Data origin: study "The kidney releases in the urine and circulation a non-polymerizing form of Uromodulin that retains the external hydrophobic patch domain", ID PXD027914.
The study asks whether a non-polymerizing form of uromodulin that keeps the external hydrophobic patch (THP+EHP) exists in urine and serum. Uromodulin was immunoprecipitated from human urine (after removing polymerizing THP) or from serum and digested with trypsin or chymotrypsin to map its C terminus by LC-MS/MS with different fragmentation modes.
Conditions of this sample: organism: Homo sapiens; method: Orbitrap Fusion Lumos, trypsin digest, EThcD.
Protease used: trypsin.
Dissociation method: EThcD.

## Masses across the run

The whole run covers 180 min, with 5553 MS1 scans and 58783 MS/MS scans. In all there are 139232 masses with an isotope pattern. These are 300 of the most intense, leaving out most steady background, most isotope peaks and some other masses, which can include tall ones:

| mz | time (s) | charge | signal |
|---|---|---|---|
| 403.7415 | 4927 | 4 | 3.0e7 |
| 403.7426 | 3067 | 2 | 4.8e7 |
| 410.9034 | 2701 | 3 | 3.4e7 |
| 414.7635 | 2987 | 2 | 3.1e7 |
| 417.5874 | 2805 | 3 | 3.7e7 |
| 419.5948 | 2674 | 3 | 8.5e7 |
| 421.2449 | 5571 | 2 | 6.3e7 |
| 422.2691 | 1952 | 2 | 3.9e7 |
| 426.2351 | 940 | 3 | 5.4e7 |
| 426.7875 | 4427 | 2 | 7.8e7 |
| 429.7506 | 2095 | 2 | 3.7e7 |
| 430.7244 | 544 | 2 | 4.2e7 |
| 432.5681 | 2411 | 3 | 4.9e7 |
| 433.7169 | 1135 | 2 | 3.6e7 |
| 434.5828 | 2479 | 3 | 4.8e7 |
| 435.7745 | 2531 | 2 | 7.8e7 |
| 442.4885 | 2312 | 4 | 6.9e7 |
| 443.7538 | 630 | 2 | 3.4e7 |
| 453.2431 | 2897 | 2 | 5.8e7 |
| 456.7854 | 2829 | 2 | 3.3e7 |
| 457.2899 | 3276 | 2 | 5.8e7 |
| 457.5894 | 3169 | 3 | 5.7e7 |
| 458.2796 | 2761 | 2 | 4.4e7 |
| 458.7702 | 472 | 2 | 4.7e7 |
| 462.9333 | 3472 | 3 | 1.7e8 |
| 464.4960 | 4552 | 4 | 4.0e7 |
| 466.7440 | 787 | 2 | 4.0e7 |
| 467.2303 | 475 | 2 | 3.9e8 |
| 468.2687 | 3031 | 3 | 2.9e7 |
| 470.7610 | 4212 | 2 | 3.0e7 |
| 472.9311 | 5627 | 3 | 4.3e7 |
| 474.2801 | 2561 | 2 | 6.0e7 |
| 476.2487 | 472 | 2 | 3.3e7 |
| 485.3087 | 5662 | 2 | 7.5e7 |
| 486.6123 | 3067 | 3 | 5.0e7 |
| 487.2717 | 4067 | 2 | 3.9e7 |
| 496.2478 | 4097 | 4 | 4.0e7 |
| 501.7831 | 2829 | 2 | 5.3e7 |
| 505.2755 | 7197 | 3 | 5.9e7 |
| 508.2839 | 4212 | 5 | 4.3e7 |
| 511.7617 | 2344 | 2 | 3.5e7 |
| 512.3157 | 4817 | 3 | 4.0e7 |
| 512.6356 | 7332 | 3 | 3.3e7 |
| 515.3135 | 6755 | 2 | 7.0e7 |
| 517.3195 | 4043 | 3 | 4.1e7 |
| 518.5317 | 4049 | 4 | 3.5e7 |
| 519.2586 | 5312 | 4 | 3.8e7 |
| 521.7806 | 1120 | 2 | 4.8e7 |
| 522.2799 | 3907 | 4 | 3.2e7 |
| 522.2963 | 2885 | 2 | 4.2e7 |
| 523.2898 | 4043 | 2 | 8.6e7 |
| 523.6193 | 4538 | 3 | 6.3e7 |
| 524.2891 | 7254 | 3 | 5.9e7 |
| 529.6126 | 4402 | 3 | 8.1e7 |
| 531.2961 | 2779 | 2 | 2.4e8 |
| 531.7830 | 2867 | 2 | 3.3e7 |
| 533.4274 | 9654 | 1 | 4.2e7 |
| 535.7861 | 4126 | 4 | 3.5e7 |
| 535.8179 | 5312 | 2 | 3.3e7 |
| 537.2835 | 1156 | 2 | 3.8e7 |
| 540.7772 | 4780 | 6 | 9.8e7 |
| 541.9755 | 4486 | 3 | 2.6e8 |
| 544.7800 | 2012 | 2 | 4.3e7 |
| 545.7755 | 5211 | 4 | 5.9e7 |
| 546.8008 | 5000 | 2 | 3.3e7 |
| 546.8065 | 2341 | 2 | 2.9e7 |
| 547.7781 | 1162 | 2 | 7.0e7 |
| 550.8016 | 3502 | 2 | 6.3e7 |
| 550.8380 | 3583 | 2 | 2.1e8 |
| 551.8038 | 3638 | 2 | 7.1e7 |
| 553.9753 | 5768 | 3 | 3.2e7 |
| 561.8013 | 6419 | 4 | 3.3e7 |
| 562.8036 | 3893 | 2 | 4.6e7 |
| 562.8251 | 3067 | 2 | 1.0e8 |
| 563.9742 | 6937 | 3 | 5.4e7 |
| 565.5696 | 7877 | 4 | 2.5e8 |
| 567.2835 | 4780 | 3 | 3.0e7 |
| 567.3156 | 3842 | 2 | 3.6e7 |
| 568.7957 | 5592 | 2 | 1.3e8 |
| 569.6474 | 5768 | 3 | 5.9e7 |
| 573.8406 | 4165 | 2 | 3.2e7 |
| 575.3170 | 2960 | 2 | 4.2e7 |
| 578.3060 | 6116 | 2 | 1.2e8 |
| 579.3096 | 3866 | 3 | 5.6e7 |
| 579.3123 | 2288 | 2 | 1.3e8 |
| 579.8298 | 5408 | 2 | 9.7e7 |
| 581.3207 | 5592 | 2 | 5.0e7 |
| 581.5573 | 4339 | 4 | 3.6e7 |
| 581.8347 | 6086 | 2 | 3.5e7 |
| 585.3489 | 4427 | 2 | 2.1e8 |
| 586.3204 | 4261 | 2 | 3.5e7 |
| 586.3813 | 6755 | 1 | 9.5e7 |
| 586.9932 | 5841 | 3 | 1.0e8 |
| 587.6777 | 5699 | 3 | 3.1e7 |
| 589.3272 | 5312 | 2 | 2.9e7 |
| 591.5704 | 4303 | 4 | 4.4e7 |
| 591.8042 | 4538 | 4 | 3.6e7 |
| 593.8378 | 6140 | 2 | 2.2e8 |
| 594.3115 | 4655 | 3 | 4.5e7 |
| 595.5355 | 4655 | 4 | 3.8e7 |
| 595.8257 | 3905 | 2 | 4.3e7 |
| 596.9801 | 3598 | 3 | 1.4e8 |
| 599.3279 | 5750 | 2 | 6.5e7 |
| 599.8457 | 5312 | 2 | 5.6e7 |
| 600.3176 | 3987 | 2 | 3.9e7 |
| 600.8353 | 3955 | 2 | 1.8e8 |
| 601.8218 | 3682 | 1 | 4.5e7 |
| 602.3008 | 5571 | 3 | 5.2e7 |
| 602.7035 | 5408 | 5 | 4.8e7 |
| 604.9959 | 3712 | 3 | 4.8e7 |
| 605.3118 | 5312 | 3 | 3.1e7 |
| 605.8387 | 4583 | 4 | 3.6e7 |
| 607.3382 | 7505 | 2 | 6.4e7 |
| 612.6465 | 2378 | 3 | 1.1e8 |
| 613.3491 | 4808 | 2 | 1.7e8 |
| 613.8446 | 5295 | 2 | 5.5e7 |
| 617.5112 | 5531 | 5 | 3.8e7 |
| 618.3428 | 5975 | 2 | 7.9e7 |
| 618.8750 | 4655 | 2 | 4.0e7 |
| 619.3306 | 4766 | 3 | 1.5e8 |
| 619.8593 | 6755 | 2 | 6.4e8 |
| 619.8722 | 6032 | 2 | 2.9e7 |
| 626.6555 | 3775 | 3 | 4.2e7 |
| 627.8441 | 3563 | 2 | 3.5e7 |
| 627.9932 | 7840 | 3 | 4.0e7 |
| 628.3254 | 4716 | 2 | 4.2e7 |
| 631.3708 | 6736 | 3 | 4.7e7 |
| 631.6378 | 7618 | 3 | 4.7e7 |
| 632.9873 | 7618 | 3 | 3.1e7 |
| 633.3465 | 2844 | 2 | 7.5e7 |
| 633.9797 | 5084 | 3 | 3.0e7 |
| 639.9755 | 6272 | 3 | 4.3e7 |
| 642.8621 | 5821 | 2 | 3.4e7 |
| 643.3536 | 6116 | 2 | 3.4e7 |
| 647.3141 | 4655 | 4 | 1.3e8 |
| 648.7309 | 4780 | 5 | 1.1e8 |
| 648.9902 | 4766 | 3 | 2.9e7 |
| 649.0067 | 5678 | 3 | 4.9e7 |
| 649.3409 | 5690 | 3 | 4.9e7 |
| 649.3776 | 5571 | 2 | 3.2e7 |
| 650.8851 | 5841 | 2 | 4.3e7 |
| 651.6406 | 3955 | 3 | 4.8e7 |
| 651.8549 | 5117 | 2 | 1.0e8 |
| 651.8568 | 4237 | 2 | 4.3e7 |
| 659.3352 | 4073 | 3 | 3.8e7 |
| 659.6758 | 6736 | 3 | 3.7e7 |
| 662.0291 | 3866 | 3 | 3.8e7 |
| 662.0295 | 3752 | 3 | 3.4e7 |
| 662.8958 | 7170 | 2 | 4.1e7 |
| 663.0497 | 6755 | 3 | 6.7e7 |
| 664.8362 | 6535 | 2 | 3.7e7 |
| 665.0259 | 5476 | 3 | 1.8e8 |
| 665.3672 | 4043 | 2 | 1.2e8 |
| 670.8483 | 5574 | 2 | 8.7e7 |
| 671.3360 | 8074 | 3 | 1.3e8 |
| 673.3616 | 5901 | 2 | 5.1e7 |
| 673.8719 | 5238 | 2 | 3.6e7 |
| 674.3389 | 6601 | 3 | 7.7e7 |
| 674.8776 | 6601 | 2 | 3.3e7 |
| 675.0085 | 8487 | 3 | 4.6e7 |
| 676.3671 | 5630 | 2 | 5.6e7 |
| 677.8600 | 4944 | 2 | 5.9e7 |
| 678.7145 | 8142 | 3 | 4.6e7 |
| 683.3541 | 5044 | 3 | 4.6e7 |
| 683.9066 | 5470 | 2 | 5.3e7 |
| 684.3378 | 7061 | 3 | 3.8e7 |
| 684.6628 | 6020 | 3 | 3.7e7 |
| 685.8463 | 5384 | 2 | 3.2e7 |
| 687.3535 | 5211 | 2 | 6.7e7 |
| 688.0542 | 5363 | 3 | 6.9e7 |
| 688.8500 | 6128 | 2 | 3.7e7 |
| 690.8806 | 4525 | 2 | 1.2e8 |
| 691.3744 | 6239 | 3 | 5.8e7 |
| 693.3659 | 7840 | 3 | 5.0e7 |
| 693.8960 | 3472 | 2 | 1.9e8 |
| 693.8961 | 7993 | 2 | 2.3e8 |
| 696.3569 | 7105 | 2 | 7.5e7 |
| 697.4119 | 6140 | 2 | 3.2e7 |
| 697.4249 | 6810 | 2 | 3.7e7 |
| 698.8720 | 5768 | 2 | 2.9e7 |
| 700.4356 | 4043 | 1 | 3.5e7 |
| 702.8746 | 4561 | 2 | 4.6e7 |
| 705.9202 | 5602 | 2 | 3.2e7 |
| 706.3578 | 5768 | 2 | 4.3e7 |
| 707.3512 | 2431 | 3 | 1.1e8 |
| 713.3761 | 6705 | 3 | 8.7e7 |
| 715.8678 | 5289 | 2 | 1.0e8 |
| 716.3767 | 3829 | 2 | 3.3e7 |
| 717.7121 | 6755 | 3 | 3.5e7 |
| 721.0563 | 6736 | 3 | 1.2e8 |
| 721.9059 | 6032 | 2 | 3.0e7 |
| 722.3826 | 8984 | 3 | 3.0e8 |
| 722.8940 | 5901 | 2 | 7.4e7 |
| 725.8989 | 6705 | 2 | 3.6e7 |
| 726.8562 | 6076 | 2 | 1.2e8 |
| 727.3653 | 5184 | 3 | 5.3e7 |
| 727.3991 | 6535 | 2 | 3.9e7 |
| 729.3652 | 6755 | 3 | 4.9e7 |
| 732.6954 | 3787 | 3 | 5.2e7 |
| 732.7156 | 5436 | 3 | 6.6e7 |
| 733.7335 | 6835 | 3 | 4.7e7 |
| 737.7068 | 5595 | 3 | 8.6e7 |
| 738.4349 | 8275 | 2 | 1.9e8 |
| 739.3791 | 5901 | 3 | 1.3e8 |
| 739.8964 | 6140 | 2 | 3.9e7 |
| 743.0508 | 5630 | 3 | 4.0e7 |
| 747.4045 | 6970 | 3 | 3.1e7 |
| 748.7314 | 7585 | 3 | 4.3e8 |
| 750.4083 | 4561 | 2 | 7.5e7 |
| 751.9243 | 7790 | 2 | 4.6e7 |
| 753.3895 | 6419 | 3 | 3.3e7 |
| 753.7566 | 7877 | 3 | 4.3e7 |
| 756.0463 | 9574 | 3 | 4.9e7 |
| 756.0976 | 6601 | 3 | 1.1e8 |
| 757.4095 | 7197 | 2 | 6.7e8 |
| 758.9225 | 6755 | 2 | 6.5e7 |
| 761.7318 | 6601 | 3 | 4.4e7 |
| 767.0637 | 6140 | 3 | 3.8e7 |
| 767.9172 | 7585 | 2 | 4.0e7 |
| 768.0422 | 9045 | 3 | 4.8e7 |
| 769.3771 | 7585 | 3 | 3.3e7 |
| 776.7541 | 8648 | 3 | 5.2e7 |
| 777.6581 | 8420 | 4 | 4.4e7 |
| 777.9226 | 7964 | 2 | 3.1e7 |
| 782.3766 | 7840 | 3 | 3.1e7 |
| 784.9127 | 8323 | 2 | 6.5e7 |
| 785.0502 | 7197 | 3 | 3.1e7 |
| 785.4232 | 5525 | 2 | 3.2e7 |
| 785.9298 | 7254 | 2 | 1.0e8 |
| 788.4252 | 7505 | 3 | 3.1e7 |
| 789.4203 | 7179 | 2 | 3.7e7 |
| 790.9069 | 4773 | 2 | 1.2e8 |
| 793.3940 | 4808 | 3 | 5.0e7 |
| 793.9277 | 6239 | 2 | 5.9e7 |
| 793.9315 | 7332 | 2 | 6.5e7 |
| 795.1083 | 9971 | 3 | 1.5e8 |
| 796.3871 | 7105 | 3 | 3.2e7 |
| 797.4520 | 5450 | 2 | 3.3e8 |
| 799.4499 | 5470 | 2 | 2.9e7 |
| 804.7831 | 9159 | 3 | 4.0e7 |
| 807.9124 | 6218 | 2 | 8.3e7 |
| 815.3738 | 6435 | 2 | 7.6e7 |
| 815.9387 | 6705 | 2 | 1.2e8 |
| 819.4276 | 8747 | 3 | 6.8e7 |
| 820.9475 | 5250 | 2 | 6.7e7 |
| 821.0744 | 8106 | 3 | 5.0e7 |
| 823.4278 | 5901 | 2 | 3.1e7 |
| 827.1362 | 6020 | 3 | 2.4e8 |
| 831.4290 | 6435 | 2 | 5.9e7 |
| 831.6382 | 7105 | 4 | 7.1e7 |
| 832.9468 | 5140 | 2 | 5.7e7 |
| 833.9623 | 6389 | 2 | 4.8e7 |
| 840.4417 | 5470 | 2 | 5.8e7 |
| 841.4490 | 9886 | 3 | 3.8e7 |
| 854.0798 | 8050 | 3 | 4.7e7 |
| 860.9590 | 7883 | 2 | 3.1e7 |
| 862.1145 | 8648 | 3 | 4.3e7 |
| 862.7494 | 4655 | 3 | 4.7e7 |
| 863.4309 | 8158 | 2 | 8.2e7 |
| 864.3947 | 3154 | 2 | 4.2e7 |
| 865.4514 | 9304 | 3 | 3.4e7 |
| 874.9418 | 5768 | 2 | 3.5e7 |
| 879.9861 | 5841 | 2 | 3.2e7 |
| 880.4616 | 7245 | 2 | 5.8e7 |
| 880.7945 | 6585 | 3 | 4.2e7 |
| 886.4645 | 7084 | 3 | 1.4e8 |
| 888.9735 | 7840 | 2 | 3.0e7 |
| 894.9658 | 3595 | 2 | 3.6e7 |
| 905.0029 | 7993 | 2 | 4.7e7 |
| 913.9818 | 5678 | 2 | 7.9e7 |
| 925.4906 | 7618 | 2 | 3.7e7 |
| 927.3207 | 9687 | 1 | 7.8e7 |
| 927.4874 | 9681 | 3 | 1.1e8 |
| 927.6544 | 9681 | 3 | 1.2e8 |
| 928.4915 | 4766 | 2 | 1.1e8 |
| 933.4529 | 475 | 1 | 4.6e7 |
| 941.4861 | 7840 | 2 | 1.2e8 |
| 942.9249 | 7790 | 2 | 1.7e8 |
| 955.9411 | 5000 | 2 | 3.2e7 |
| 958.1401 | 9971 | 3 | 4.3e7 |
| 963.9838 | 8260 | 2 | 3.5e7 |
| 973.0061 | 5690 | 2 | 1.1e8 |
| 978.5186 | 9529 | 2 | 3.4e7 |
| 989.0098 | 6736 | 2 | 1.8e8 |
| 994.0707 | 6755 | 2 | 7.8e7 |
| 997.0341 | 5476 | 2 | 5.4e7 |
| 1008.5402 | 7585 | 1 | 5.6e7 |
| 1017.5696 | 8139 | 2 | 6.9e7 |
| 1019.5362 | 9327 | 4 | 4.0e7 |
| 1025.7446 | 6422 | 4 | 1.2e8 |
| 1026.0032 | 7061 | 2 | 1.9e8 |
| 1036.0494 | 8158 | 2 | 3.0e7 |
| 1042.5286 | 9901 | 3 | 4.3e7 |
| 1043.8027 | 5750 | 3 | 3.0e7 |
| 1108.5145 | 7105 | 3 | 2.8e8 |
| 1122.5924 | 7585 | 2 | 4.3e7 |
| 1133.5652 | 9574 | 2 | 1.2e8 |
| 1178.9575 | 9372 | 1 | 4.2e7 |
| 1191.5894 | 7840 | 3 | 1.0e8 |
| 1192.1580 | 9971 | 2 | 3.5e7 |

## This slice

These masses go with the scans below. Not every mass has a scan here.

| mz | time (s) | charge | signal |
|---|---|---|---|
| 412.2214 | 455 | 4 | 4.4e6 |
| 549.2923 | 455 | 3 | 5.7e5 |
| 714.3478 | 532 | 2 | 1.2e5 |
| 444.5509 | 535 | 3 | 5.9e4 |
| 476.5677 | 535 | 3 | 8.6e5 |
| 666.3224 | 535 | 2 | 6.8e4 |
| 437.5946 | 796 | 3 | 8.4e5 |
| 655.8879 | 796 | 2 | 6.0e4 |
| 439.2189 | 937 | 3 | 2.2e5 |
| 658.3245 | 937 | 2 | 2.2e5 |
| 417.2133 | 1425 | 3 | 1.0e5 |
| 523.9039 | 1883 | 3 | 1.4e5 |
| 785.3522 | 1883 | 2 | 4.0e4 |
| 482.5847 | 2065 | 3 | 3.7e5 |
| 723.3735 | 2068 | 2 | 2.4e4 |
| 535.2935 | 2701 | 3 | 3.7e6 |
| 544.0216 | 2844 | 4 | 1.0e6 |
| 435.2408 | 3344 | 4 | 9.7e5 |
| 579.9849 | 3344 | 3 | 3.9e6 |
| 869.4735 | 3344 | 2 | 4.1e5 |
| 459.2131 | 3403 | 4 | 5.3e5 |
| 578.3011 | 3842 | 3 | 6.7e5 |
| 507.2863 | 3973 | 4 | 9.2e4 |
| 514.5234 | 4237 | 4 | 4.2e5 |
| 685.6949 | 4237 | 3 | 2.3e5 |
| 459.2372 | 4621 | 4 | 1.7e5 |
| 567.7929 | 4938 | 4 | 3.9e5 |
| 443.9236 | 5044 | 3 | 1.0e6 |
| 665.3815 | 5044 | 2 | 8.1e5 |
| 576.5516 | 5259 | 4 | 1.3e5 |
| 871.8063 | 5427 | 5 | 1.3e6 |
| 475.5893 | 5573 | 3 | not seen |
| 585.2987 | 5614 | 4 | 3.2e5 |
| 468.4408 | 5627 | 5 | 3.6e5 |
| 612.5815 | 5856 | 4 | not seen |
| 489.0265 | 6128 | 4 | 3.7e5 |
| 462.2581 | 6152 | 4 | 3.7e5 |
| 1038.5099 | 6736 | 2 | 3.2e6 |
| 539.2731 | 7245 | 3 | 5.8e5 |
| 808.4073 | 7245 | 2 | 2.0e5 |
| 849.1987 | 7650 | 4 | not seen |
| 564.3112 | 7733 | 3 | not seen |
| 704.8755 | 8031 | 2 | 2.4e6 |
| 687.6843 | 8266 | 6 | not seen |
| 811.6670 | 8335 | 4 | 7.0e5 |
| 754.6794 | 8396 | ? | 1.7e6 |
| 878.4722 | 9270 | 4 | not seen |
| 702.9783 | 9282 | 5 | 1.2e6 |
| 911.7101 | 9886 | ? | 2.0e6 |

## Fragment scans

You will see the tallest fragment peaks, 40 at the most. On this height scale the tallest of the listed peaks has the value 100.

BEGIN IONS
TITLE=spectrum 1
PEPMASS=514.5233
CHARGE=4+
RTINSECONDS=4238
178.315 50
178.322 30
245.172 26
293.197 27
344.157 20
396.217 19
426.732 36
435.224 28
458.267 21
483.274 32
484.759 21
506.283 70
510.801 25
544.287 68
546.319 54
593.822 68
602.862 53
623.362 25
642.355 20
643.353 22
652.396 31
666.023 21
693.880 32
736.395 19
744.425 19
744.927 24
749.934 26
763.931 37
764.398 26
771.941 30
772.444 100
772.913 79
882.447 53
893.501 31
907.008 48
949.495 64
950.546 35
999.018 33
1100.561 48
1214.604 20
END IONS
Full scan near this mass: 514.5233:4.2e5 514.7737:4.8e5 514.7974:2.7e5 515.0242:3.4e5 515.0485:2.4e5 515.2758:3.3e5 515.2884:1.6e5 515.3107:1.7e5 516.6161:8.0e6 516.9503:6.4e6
Proposed sequence: FKEYTSLVDNRPVSMIR [very high, 99%]
Fragment assignments:
y9^2 544.287
y10^2 593.822
y10^3 396.217
y12^2 693.880
z11^2 642.355
z13^2 736.395
z15^2 882.447
b7^2 435.224
b8^2 484.759
c2 293.197
c9 1100.561
c10 1214.604
c16^2 949.495

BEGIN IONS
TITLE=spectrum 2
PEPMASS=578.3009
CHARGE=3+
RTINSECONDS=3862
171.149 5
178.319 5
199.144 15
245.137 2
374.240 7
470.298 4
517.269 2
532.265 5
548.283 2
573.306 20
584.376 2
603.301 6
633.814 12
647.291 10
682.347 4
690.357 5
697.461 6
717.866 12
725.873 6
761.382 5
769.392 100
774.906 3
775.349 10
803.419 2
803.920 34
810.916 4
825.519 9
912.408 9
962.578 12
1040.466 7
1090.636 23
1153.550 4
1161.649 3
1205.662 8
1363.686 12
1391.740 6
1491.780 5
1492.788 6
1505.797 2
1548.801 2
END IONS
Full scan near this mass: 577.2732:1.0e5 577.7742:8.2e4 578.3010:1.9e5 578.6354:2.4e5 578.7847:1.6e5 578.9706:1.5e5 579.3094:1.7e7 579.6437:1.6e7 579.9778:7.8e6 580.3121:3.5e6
Proposed sequence: QTNVQVLYSPGDVQGK [low, 60%]
Fragment assignments:
y6 603.301
y10^2 532.265
y7-18 682.347
y8-18 769.392
y11-17^2 573.306

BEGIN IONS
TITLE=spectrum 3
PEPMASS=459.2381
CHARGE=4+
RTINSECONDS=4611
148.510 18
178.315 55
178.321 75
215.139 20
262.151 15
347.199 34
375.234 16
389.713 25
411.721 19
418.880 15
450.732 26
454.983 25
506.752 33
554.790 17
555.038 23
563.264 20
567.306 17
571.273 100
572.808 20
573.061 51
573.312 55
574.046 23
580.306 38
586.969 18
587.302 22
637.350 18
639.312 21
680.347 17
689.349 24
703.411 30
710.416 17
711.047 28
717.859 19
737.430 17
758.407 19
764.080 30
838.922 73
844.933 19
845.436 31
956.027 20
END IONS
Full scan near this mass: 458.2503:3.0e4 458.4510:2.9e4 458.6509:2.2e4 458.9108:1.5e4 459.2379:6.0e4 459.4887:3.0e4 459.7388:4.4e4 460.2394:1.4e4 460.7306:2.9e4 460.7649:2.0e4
Proposed sequence: EHLSLLEQC[Carbamidomethyl]LHGIER [very high, 99%]
Fragment assignments:
y8^2 506.752
y9^2 571.273
y10^3 418.880
z9^2 563.264
z14^2 844.933
b5 580.306
b6^2 347.199
b7^2 411.721
c6 710.416
c11^2 689.349
c12^2 717.859
c14^2 838.922
precursor-17^4 454.983
z14^2+i 845.436

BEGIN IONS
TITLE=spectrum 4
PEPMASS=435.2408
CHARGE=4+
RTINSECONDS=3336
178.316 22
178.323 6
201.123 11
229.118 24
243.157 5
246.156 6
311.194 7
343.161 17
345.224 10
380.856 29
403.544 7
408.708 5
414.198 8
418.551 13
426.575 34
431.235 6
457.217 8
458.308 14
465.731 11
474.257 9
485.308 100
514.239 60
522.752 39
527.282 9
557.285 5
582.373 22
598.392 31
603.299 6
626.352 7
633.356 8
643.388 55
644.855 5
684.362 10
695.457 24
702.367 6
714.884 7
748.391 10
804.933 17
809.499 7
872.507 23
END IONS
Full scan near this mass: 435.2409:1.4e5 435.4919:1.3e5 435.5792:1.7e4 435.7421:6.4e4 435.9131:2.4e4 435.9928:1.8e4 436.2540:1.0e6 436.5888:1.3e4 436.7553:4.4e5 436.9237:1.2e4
Proposed sequence: HRYEVNNNLLPQIK [very high, 99%]
Fragment assignments:
y4 485.308
y4^2 243.157
y5 598.392
z5 582.373
z6 695.457
z7 809.499
z11^2 633.356
z12^2 714.884
b3^2 229.118
b7^2 457.217
b8^2 514.239
b8^3 343.161
b9^3 380.856
b10^3 418.551
c2 311.194
c3 474.257
c4 603.299
c5 702.367
c6^2 408.708
c7^2 465.731
c8^2 522.752
c11^2 684.362
c12^2 748.391
c13^2 804.933

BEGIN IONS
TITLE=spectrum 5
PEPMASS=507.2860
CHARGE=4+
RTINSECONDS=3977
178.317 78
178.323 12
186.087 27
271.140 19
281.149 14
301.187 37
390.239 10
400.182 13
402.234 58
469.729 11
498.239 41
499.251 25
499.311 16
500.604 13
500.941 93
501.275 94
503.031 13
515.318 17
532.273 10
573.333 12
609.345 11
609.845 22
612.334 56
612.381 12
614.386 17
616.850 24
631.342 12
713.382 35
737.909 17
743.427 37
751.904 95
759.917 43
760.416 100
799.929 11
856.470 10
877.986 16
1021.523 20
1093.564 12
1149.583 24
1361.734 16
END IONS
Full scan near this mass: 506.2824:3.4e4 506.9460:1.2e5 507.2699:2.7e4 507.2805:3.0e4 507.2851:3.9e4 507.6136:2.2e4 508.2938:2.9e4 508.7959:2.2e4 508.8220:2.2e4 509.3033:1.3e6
Proposed sequence: AINLEDKKAIVAEVNEAAK [high, 90%]
Fragment assignments:
y5 532.273
y6 631.342
z15^2 799.929
z16^2 856.470
c16^2 877.986
c17^3 609.345
precursor-17^4 503.031

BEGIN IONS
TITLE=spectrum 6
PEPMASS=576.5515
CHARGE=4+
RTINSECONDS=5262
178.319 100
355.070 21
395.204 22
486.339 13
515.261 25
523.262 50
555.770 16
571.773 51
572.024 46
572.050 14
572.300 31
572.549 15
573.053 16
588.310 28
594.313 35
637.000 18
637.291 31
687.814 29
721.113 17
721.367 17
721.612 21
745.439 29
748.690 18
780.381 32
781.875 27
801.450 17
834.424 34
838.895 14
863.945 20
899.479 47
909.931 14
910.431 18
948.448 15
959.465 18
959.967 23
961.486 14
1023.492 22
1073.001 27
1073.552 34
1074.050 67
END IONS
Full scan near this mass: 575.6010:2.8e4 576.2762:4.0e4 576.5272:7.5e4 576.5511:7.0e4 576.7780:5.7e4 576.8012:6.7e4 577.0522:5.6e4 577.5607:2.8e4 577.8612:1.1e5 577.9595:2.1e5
Proposed sequence: KIQVAMGDVTHVASETIQGYR [high, 90%]
Fragment assignments:
y3 395.204
y4 523.262
z14^2 780.381
z17^2 909.931
z18^2 959.465
z19^2 1023.492
b16^2 834.424
b17^3 594.313
b18^3 637.000
c4 486.339
c7 745.439
c17^2 899.479
c20^2 1073.552
precursor-18^4 572.050
precursor-18^4+i 572.300
precursor-18^4+2i 572.549
z17^2+i 910.431
z18^2+i 959.967
c20^2+i 1074.050

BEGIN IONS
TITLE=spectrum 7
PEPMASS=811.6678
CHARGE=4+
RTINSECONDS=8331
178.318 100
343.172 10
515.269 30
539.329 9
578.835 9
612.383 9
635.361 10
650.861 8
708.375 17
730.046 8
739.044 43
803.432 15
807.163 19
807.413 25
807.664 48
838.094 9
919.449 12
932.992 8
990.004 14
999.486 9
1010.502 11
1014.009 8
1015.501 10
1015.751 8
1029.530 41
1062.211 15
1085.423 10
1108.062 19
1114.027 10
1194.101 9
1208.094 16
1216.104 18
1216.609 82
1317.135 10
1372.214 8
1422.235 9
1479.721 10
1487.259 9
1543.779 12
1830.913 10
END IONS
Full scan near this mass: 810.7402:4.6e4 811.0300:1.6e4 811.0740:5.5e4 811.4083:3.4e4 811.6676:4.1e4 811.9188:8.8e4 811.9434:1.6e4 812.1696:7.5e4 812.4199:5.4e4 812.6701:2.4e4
Proposed sequence: LRLPDFFIHSGDTIYADGPVPAQLTTEGGR [high, 85%]
Fragment assignments:
y10 1029.530
y10^2 515.269
z25^2 1317.135
z28^2 1479.721
b20^2 1108.062
b20^3 739.044
c5 612.383
c9^2 578.835
c11^2 650.861
c12^2 708.375
c17^2 990.004
c26^2 1422.235
c29^2 1543.779
z18+1 1830.913
precursor-18^4 807.163
precursor-17^4 807.413
precursor-17^4+i 807.664

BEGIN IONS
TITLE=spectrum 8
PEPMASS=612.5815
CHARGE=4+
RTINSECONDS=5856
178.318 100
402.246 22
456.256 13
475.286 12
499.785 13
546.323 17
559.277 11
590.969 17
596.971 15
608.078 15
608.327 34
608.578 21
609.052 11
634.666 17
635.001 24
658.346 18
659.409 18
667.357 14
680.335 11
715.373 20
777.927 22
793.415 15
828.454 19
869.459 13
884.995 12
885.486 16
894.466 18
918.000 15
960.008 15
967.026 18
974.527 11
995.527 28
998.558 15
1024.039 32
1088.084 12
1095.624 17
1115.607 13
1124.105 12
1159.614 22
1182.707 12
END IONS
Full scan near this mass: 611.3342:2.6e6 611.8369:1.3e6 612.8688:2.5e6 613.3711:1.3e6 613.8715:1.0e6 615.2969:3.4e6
Proposed sequence: QGAKDYLTKPVDEETLIATLNK [very high, 99%]
Fragment assignments:
y4 475.286
y5 546.323
y6 659.409
y17^2 974.527
z10 1115.607
z14^2 777.927
z15^2 828.454
z16^2 884.995
z18^2 1024.039
z19^2 1088.084
b15^3 559.277
b16^3 596.971
b17^3 634.666
b18^3 658.346
c4 402.246
c6 680.335
c7 793.415
c8 894.466
c12^2 667.357
c17^2 960.008
c18^2 995.527
c21^2 1159.614
precursor-18^4 608.078
precursor-17^4 608.327
precursor-17^4+i 608.578
b17^3+i 635.001

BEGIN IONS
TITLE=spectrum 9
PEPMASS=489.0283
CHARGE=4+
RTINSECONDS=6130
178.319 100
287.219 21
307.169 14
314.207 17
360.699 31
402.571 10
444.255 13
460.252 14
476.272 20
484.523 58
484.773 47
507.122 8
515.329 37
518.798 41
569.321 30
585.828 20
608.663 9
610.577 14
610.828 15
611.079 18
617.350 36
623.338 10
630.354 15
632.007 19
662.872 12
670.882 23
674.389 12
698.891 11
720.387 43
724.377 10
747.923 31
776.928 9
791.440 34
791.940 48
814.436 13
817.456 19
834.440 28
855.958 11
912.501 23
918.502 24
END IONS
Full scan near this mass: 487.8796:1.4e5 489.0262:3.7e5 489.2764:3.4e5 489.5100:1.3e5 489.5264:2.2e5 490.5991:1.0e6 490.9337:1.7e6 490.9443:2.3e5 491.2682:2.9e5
Proposed sequence: LRDIDGIVHTIPFSEIK [very high, 99%]
Fragment assignments:
y4 476.272
y5 623.338
y6 720.387
y6^2 360.699
y10^2 585.828
y12^2 670.882
z4 460.252
z7 817.456
z8 918.502
z12^2 662.872
z14^2 776.928
z15^2 834.440
b5^2 307.169
b11^2 617.350
b12^3 444.255
c2 287.219
c4 515.329
c5 630.354
c9^2 518.798
c10^2 569.321
c12^2 674.389
c13^2 747.923
c14^2 791.440
c15^2 855.958
c16^2 912.501
precursor-18^4 484.523
precursor-17^4 484.773
c14^2+i 791.940

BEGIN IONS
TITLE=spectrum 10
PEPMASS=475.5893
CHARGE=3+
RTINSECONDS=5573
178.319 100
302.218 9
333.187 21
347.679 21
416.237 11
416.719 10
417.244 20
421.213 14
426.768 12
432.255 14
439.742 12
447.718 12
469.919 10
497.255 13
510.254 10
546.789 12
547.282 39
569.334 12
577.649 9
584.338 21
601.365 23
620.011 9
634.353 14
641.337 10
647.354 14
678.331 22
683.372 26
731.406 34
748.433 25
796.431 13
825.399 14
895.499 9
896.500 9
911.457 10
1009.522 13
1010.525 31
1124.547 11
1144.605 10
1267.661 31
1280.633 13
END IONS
Proposed sequence: KVGDLAFFDVTGR [very high, 99%]
Fragment assignments:
y3 333.187
y4 432.255
y5 547.282
y6^2 347.679
y7^2 421.213
z4 416.237
z6 678.331
z7 825.399
z9 1009.522
z10 1124.547
z12 1280.633
b6 584.338
b7 731.406
b8^2 439.742
b9^2 497.255
b10^2 546.789
c3 302.218
c4 417.244
c6 601.365
c7 748.433
c8 895.499
c9 1010.525
c12 1267.661
c8+i 896.500

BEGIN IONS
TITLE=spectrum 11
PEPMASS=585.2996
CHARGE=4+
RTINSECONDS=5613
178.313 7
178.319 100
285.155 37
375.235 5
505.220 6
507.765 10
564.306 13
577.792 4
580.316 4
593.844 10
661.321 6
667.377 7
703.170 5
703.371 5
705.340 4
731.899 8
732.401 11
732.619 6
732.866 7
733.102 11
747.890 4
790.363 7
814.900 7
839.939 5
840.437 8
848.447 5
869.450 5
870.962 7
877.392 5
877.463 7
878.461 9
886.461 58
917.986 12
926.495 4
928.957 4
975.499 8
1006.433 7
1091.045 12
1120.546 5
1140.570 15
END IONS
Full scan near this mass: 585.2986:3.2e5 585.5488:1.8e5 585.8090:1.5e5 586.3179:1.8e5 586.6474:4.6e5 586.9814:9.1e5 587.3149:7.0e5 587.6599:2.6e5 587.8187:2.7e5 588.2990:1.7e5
Proposed sequence: WWDRESEFKPLHDINPLR [very high, 99%]
Fragment assignments:
z7 848.447
z10^2 593.844
z11^2 667.377
z12^2 731.899
z14^2 839.939
z15^2 917.986
z16^2 975.499
c3 505.220
c4 661.321
c5 790.363
c6 877.392
c7 1006.433
c12^2 814.900
c14^2 928.957
c17^2 1091.045
z12^2+i 732.401
z14^2+i 840.437

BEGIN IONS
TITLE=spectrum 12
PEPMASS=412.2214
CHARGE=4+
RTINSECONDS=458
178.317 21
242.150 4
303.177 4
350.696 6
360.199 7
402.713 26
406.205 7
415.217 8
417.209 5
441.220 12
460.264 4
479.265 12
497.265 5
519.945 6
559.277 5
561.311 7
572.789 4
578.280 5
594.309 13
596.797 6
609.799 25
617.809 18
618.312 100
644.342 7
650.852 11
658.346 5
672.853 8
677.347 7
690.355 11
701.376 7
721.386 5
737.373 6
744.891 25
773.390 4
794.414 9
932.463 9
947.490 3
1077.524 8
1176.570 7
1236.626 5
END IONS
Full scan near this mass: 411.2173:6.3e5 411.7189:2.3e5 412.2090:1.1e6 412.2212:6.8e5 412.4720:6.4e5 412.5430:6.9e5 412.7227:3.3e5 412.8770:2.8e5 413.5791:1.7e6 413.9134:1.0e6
Proposed sequence: REGRPSEKETLTSR [very high, 99%]
Fragment assignments:
z4 460.264
z5 561.311
z6 690.355
z8 947.490
z11^2 644.342
z12^2 672.853
z13^2 737.373
c2 303.177
c3 360.199
c6^2 350.696
c7^2 415.217
c8^2 479.265
c10^2 594.309
c11^2 650.852
c12^2 701.376
c13^2 744.891

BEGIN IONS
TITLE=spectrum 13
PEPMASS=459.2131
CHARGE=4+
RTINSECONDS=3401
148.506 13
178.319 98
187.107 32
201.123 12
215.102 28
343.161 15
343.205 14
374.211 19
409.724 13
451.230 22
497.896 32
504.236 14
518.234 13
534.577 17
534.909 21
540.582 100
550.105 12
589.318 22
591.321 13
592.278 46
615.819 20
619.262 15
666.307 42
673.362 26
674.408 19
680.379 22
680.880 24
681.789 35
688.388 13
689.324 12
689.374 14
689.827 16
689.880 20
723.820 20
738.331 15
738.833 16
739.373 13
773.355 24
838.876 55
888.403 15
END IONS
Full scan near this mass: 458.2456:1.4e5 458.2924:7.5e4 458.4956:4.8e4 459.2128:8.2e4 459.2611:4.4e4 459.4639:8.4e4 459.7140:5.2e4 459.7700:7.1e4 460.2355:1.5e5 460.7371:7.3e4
Proposed sequence: DVQIHEMSMKDDVMR [very high, 99%]
Fragment assignments:
y12^3 497.896
y13^3 540.582
z4 504.236
z5 619.262
z11^2 681.789
z12^2 738.331
b2 215.102
b3 343.161
c6 739.373
c11^2 666.307
c12^2 723.820
c13^2 773.355
c14^2 838.876
a2 187.107
z12^2+i 738.833

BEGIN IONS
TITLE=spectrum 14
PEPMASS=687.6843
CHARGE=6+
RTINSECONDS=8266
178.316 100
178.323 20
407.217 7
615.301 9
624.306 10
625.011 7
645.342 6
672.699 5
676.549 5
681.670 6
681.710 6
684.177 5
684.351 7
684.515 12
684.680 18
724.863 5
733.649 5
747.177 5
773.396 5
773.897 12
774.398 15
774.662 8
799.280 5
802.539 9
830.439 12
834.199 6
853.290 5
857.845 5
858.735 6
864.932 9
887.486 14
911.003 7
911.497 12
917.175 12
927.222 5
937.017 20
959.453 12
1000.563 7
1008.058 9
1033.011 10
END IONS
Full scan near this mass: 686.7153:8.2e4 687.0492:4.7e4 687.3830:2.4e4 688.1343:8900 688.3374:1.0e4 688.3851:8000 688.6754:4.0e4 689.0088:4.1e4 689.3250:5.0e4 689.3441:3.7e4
Proposed sequence: no peptide assigned

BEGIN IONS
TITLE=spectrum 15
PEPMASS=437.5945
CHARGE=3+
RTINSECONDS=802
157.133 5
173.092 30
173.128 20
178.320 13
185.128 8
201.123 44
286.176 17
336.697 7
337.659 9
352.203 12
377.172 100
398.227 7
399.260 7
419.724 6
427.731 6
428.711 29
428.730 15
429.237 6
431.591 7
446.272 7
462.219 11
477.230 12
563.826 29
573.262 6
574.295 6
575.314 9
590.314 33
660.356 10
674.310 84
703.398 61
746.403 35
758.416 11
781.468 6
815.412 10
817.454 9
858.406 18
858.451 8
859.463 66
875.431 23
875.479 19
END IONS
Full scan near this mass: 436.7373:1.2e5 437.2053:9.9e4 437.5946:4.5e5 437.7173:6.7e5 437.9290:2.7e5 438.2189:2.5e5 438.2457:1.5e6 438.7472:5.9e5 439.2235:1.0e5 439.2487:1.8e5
Proposed sequence: ALSIEEKPAKPK [high, 90%]
Fragment assignments:
y10^2 563.826
z7 781.468
b2 185.128
c6 660.356
a2 157.133
precursor-18^3 431.591
Likely also present: TAILSNEK, 2+, precursor 438.25. Ions: b2 173.092, b3 286.176, b4 399.260, y4 477.230, y5 590.314, y6 703.398

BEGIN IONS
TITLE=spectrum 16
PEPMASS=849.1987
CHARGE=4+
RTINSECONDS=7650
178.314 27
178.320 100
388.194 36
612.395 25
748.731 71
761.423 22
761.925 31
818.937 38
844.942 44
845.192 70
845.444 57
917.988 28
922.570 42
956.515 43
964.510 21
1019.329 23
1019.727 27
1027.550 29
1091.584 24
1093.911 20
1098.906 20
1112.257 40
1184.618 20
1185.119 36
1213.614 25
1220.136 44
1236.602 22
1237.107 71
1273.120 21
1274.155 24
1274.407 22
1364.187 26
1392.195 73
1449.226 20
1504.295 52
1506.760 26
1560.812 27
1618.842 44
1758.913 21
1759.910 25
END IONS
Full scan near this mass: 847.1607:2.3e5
Proposed sequence: QQNLQVLDAEGHPLTPDQVDWARPGNILLR [high, 90%]
Fragment assignments:
z5 612.395
z8 922.570
z13^2 761.423
z14^2 818.937
z16^2 917.988
z19^2 1091.584
z21^2 1184.618
z22^2 1220.136
z27^2 1504.295
c3 388.194
c8 956.515
c9 1027.550
c11 1213.614
c14 1560.812
c16 1758.913
c22^2 1237.107
c25^2 1392.195
c26^2 1449.226
c29^2 1618.842
precursor-17^4 844.942
z13^2+i 761.925
precursor-17^4+i 845.192
precursor-17^4+2i 845.444
z21^2+i 1185.119
c16+i 1759.910

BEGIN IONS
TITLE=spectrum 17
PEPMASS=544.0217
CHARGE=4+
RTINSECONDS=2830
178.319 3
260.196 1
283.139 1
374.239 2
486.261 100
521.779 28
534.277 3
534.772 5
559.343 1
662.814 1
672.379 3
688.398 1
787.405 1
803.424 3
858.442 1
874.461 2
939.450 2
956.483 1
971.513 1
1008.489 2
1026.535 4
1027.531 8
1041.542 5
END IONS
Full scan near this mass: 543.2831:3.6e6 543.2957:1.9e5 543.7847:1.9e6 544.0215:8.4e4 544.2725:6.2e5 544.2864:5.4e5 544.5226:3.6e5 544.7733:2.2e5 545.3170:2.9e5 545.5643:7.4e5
Proposed sequence: KLTQSYQEVQDHLADGANR [low, 60%]
Fragment assignments:
y12^2 662.814
c18^2 1008.489

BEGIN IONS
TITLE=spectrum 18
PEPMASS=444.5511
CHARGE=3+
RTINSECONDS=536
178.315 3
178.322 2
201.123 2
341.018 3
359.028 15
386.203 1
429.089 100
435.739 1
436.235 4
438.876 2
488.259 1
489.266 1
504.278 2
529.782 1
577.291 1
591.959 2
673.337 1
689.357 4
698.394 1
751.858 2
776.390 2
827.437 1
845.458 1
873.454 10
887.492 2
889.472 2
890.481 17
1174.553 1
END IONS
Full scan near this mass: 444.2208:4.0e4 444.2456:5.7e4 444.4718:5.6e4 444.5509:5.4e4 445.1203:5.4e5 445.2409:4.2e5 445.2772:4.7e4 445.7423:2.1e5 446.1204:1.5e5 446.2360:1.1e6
Proposed sequence: NKGPLGNEEM[Oxidation]AR [high, 90%]
Fragment assignments:
c7 698.394
c8 827.437
c11 1174.553
precursor-17^3 438.876

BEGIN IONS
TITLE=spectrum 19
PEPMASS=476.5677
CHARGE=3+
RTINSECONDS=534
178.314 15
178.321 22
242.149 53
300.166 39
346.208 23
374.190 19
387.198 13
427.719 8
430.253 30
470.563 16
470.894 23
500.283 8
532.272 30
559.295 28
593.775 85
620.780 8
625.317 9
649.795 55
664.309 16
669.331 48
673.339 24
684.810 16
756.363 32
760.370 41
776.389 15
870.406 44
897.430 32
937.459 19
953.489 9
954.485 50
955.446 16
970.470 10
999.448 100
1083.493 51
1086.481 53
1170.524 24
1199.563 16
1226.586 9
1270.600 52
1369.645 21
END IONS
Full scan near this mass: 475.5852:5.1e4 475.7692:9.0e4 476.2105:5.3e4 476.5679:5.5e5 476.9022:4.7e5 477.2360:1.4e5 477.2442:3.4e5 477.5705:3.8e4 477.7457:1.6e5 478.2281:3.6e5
Proposed sequence: LQSEGHSNESLAR [very high, 99%]
Fragment assignments:
y7 776.389
y9 970.470
y11^2 593.775
z4 430.253
z5 559.295
z6 673.339
z7 760.370
z8 897.430
z10 1083.493
z11 1170.524
z12^2 649.795
b2 242.149
c3 346.208
c5 532.272
c6 669.331
c7 756.363
c8 870.406
c9 999.448
c10 1086.481
c11 1199.563
c12 1270.600
precursor-18^3 470.563
precursor-17^3 470.894

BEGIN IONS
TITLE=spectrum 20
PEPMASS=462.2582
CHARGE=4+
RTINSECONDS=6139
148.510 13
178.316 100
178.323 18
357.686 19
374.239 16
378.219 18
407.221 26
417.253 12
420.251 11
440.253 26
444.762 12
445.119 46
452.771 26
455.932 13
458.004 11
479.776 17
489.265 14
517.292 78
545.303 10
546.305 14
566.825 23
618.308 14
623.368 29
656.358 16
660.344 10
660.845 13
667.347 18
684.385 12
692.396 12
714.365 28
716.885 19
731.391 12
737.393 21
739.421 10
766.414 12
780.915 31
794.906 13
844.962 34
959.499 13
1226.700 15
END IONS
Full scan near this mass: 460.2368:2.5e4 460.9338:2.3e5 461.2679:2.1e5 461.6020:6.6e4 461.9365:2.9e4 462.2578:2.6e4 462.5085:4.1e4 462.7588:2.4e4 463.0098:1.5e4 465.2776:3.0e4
Proposed sequence: LKDDELVEAFAALQKR [very high, 99%]
Fragment assignments:
y7^2 417.253
y8^2 452.771
y9^2 517.292
y10^2 566.825
y10^3 378.219
y11^2 623.368
z8^2 444.762
z13^2 737.393
z14^2 794.906
b6 714.365
b6^2 357.686
b7^2 407.221
c3 374.239
c4 489.265
c5 618.308
c6 731.391
c8 959.499
c12^2 660.344
c13^2 716.885
c14^2 780.915
c15^2 844.962
precursor-17^4 458.004
c12^2+i 660.845

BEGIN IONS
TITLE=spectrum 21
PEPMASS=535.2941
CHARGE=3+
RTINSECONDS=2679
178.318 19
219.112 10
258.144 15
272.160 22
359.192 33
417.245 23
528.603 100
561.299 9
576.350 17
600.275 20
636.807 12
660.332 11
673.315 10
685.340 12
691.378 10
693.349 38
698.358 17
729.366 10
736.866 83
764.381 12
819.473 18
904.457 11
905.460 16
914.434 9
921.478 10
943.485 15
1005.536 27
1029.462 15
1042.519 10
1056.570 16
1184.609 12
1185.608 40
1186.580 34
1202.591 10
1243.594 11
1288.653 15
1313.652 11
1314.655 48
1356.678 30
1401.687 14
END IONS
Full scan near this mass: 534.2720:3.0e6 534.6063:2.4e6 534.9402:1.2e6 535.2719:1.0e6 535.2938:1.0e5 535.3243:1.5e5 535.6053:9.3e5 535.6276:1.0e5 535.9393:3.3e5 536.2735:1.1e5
Proposed sequence: STIIVNSDKGVEVSR [low, 60%]
Fragment assignments: no assignments

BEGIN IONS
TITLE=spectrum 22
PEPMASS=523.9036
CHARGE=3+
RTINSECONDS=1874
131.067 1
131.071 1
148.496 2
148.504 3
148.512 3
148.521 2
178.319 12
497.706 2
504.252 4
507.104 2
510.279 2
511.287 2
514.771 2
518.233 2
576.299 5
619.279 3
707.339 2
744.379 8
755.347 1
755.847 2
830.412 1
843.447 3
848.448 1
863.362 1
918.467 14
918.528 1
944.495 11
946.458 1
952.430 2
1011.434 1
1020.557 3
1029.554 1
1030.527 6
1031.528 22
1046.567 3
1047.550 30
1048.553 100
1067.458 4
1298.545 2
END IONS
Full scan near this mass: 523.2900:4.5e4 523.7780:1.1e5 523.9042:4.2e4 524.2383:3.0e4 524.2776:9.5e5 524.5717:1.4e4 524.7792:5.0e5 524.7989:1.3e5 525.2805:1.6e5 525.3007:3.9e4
Proposed sequence: DTNRDNFMSAEAAK [high, 90%]
Fragment assignments:
y6 576.299
y7 707.339
z9 952.430
z10 1067.458
b7 863.362
b8^2 497.706
c4 504.252
c5 619.279
c8 1011.434
c11 1298.545
precursor-17^3 518.233

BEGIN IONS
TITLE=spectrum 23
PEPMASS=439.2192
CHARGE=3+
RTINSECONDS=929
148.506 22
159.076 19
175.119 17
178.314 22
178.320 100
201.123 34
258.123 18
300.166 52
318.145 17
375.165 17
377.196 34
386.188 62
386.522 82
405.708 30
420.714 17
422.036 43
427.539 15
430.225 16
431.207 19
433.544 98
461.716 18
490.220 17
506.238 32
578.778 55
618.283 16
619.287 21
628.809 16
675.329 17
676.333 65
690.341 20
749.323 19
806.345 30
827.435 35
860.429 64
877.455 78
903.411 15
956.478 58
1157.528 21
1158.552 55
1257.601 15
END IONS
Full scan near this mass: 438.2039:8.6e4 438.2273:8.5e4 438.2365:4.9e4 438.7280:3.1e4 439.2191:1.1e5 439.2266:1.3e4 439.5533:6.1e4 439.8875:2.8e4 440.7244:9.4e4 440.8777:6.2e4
Proposed sequence: NKGPLGNEEMAR [very high, 99%]
Fragment assignments:
y1 175.119
y3 377.196
y4 506.238
y5^2 318.145
y6 749.323
y6^2 375.165
y7 806.345
z4 490.220
z8 903.411
b3 300.166
b8^2 405.708
c8 827.435
c9 956.478
c11 1158.552
b9-17^2 461.716
precursor-17^3 433.544

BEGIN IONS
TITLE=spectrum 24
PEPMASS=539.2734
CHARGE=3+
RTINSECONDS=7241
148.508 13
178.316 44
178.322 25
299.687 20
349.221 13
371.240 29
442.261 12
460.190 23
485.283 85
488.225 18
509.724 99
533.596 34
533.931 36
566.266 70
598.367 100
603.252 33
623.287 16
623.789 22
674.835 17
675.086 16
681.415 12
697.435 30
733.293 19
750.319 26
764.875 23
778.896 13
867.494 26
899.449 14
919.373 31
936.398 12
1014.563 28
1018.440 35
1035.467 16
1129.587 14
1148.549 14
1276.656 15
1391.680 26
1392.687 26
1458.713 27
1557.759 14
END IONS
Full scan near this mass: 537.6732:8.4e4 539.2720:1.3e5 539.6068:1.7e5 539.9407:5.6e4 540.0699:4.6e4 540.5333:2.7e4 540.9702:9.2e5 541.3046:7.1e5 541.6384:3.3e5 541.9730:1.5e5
Proposed sequence: AHDFDFWVLNPVR [very high, 99%]
Fragment assignments:
y3 371.240
y4 485.283
y5 598.367
y5^2 299.687
y6 697.435
y6^2 349.221
y7^2 442.261
z6 681.415
z7 867.494
z8 1014.563
z9 1129.587
z10 1276.656
z11 1391.680
z12^2 764.875
b6 733.293
b7 919.373
b7^2 460.190
b8 1018.440
b8^2 509.724
b9^2 566.266
b10^2 623.287
c4 488.225
c5 603.252
c6 750.319
c7 936.398
c8 1035.467
c9 1148.549
c12 1458.713
z11+1 1392.687
precursor-17^3 533.596
precursor-17^3+i 533.931
b10^2+i 623.789

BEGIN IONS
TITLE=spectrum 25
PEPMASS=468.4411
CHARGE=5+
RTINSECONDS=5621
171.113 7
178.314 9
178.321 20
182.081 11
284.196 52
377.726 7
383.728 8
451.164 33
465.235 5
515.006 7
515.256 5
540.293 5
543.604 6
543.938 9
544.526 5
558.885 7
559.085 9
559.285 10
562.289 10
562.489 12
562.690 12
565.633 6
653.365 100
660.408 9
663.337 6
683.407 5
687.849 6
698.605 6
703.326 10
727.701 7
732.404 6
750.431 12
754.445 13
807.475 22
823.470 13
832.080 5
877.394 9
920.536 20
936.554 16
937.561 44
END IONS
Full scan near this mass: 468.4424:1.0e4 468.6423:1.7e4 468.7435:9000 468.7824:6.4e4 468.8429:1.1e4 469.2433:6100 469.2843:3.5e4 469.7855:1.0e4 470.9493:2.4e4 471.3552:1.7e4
Proposed sequence: WWDRESEFKPLHDINPLR [low, 45%]
Fragment assignments:
y14^3 565.633
c6 877.394
c12^3 543.604
c17^3 727.701
c12^3+i 543.938

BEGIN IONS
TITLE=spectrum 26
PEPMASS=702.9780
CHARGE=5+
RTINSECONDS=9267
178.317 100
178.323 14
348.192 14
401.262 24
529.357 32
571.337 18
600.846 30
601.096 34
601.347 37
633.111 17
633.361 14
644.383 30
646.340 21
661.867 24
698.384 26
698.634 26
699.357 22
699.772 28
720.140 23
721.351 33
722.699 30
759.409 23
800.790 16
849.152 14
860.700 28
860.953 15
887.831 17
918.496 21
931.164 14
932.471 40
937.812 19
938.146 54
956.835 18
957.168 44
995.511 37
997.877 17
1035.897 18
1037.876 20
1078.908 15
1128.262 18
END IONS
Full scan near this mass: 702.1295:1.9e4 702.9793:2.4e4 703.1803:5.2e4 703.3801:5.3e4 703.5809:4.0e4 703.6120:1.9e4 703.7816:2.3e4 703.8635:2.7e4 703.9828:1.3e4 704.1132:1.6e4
Proposed sequence: RLNKDDAVVLLVDHQTGLISLVQDFSPNEFK [high, 90%]
Fragment assignments:
y6 721.351
z25^3 918.496
z26^3 956.835
z28^3 1037.876
b22^3 800.790
c3 401.262
c4 529.357
c5 644.383
c6 759.409
c10^2 571.337
c23^3 849.152
c27^3 997.877
c28^3 1035.897
c29^3 1078.908
z26^3+i 957.168

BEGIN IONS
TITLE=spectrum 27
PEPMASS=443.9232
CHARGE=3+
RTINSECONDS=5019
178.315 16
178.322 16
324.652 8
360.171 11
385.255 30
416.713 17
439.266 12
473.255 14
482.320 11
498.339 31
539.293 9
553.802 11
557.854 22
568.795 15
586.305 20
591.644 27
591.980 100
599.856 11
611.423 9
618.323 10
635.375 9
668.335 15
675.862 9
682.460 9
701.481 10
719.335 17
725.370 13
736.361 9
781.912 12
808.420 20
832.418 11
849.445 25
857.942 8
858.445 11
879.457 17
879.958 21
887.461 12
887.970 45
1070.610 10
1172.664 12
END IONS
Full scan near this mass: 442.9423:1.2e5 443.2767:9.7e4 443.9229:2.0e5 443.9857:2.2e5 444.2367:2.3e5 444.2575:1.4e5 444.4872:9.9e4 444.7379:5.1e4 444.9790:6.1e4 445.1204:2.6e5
Proposed sequence: DKEFQAILPLR [very high, 99%]
Fragment assignments:
y3 385.255
y4 498.339
y5 611.423
y6 682.460
z4 482.320
z9 1070.610
z10^2 599.856
b5^2 324.652
b6 719.335
b6^2 360.171
b7 832.418
b7^2 416.713
b8^2 473.255
c6 736.361
c7 849.445
c10 1172.664

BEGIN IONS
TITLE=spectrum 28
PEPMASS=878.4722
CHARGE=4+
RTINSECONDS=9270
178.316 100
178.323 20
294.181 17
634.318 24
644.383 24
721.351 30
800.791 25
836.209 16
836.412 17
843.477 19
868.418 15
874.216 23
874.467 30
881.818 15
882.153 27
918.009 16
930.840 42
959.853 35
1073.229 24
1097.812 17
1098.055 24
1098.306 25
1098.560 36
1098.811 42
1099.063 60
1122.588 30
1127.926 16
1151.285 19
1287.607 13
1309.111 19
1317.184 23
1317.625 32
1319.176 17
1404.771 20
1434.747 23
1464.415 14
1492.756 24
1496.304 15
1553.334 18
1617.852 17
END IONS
The same neutral mass as scan 26, at another charge and at about the same time. Shared peaks include that scan's b22^3, c5 and y6.
Proposed sequence: RLNKDDAVVLLVDHQTGLISLVQDFSPNEFK [high, 90%]
Fragment assignments:
y2 294.181
y5 634.318
y6 721.351
y7 868.418
z26^2 1434.747
b22^3 800.791
b23^3 843.477
b24^3 881.818
b25^3 930.840
b26^3 959.853
b29^3 1073.229
c5 644.383
c16^2 918.009
c27^2 1496.304
c28^2 1553.334
c29^2 1617.852
c30^3 1127.926
precursor-17^4 874.216
precursor-17^4+i 874.467
b24^3+i 882.153

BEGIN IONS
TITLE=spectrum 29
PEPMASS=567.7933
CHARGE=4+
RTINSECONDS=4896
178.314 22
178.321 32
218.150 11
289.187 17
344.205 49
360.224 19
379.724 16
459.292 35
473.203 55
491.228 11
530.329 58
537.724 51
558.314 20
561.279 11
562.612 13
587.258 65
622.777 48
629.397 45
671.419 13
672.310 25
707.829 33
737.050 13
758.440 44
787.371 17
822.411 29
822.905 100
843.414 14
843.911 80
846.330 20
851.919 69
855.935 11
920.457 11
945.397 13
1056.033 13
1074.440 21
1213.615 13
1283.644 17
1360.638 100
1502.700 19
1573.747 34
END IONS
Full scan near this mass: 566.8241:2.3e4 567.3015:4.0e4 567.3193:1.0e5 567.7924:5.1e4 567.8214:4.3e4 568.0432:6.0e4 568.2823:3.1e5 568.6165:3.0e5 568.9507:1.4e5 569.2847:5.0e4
Proposed sequence: DLNELLHSADVDKDKEALSR [low, 60%]
Fragment assignments:
z6^2 344.205
c15^2 855.935
c16^2 920.457
c19^2 1056.033
z3+1 360.224

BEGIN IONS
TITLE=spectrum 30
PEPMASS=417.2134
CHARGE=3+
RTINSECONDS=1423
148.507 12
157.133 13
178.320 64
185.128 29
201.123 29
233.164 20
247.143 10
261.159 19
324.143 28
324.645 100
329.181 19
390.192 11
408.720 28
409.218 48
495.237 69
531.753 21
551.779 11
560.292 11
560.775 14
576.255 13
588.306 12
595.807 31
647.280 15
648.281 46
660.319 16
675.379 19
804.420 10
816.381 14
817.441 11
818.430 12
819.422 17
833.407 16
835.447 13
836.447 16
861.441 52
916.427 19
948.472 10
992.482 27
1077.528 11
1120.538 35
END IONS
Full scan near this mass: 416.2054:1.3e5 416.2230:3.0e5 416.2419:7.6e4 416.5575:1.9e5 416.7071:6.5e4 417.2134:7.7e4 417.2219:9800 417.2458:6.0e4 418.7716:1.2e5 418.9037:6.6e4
Proposed sequence: FLGKPDEGMQK [low, 50%]; alternatively FIGKPDEGMQK [low, 50%]
Fragment assignments (first sequence):
y9^2 495.237
y10^2 551.779
z3 390.192
z5 576.255
z8 916.427
b2 261.159
c6 675.379
c7 804.420
c8 861.441
c9 992.482
c10 1120.538
c10^2 560.775
a2 233.164

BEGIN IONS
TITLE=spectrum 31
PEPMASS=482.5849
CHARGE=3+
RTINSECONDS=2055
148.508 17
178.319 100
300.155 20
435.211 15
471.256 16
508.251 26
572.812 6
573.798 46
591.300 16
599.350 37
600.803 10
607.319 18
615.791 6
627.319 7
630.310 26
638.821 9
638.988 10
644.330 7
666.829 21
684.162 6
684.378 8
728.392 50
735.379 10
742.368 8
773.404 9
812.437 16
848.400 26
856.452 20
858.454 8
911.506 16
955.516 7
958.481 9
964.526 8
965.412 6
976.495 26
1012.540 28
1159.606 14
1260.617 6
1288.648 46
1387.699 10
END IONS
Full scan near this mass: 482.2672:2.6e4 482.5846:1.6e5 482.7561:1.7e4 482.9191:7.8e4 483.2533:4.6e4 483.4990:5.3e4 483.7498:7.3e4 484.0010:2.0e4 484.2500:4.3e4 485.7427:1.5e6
Proposed sequence: IGEPGKEQVGFER [very high, 99%]
Fragment assignments:
y4 508.251
y5 607.319
y6 735.379
y10^2 573.798
y12^2 666.829
z3 435.211
z5 591.300
z7 848.400
z8 976.495
z11^2 630.310
b3 300.155
c5 471.256
c6 599.350
c7 728.392
c8 856.452
c9 955.516
c10 1012.540
c11 1159.606
c12 1288.648
z11+1 1260.617

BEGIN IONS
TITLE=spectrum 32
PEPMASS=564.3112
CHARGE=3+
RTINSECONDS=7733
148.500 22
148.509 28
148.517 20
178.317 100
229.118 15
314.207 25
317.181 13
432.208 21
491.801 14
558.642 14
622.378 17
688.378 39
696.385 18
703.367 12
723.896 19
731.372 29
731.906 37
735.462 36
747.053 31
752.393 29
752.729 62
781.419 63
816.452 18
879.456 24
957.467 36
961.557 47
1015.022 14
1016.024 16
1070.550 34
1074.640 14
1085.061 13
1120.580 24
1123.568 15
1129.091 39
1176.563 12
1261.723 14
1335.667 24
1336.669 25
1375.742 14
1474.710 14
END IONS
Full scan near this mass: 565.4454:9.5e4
Proposed sequence: IDADWIEPLAGHLIK [very high, 99%]
Fragment assignments:
y12^2 696.385
y13^2 731.906
z6 622.378
z7 735.462
z9 961.557
z10 1074.640
z12 1375.742
z12^2 688.378
z13^2 723.896
b2 229.118
c3 317.181
c4 432.208
c6 731.372
c8 957.467
c9 1070.550
c12 1335.667
c14^2 781.419
z11+1 1261.723
c12+i 1336.669

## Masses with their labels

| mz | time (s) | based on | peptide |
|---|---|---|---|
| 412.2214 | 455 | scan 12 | REGRPSEKETLTSR |
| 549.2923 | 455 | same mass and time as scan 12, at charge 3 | REGRPSEKETLTSR |
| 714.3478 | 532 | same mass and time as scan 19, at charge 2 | LQSEGHSNESLAR |
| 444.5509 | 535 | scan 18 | NKGPLGNEEM[Oxidation]AR |
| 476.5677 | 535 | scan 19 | LQSEGHSNESLAR |
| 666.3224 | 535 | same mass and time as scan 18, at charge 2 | NKGPLGNEEM[Oxidation]AR |
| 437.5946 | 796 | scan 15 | ALSIEEKPAKPK |
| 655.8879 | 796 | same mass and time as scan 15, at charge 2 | ALSIEEKPAKPK |
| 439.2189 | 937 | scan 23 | NKGPLGNEEMAR |
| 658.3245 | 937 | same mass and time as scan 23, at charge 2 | NKGPLGNEEMAR |
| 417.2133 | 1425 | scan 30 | FLGKPDEGMQK (I or L uncertain) |
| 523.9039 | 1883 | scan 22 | DTNRDNFMSAEAAK |
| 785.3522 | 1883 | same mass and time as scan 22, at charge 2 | DTNRDNFMSAEAAK |
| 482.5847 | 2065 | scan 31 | IGEPGKEQVGFER |
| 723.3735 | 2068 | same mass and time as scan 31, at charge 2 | IGEPGKEQVGFER |
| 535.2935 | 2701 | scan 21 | STIIVNSDKGVEVSR (uncertain) |
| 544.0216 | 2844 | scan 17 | KLTQSYQEVQDHLADGANR (uncertain) |
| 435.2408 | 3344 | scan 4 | HRYEVNNNLLPQIK |
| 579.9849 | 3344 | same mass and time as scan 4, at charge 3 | HRYEVNNNLLPQIK |
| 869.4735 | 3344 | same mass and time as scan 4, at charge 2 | HRYEVNNNLLPQIK |
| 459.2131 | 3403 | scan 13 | DVQIHEMSMKDDVMR |
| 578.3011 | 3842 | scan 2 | QTNVQVLYSPGDVQGK (uncertain) |
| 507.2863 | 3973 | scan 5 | AINLEDKKAIVAEVNEAAK |
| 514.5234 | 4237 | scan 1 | FKEYTSLVDNRPVSMIR |
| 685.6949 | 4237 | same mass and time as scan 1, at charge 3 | FKEYTSLVDNRPVSMIR |
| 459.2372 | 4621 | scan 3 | EHLSLLEQC[Carbamidomethyl]LHGIER |
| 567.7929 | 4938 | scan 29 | DLNELLHSADVDKDKEALSR (uncertain) |
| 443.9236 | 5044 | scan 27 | DKEFQAILPLR |
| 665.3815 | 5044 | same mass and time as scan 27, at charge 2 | DKEFQAILPLR |
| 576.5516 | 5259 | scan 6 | KIQVAMGDVTHVASETIQGYR |
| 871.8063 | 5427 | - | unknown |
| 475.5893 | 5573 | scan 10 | KVGDLAFFDVTGR |
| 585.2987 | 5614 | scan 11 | WWDRESEFKPLHDINPLR |
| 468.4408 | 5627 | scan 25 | WWDRESEFKPLHDINPLR (only a guess) |
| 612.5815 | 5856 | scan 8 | QGAKDYLTKPVDEETLIATLNK |
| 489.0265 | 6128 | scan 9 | LRDIDGIVHTIPFSEIK |
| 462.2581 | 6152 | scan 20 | LKDDELVEAFAALQKR |
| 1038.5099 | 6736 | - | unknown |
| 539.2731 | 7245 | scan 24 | AHDFDFWVLNPVR |
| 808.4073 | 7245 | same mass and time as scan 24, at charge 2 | AHDFDFWVLNPVR |
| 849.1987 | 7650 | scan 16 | QQNLQVLDAEGHPLTPDQVDWARPGNILLR |
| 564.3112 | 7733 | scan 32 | IDADWIEPLAGHLIK |
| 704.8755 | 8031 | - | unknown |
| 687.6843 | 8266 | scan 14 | unknown |
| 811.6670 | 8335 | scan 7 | LRLPDFFIHSGDTIYADGPVPAQLTTEGGR |
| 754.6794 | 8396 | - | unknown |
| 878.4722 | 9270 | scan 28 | RLNKDDAVVLLVDHQTGLISLVQDFSPNEFK |
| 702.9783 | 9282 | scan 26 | RLNKDDAVVLLVDHQTGLISLVQDFSPNEFK |
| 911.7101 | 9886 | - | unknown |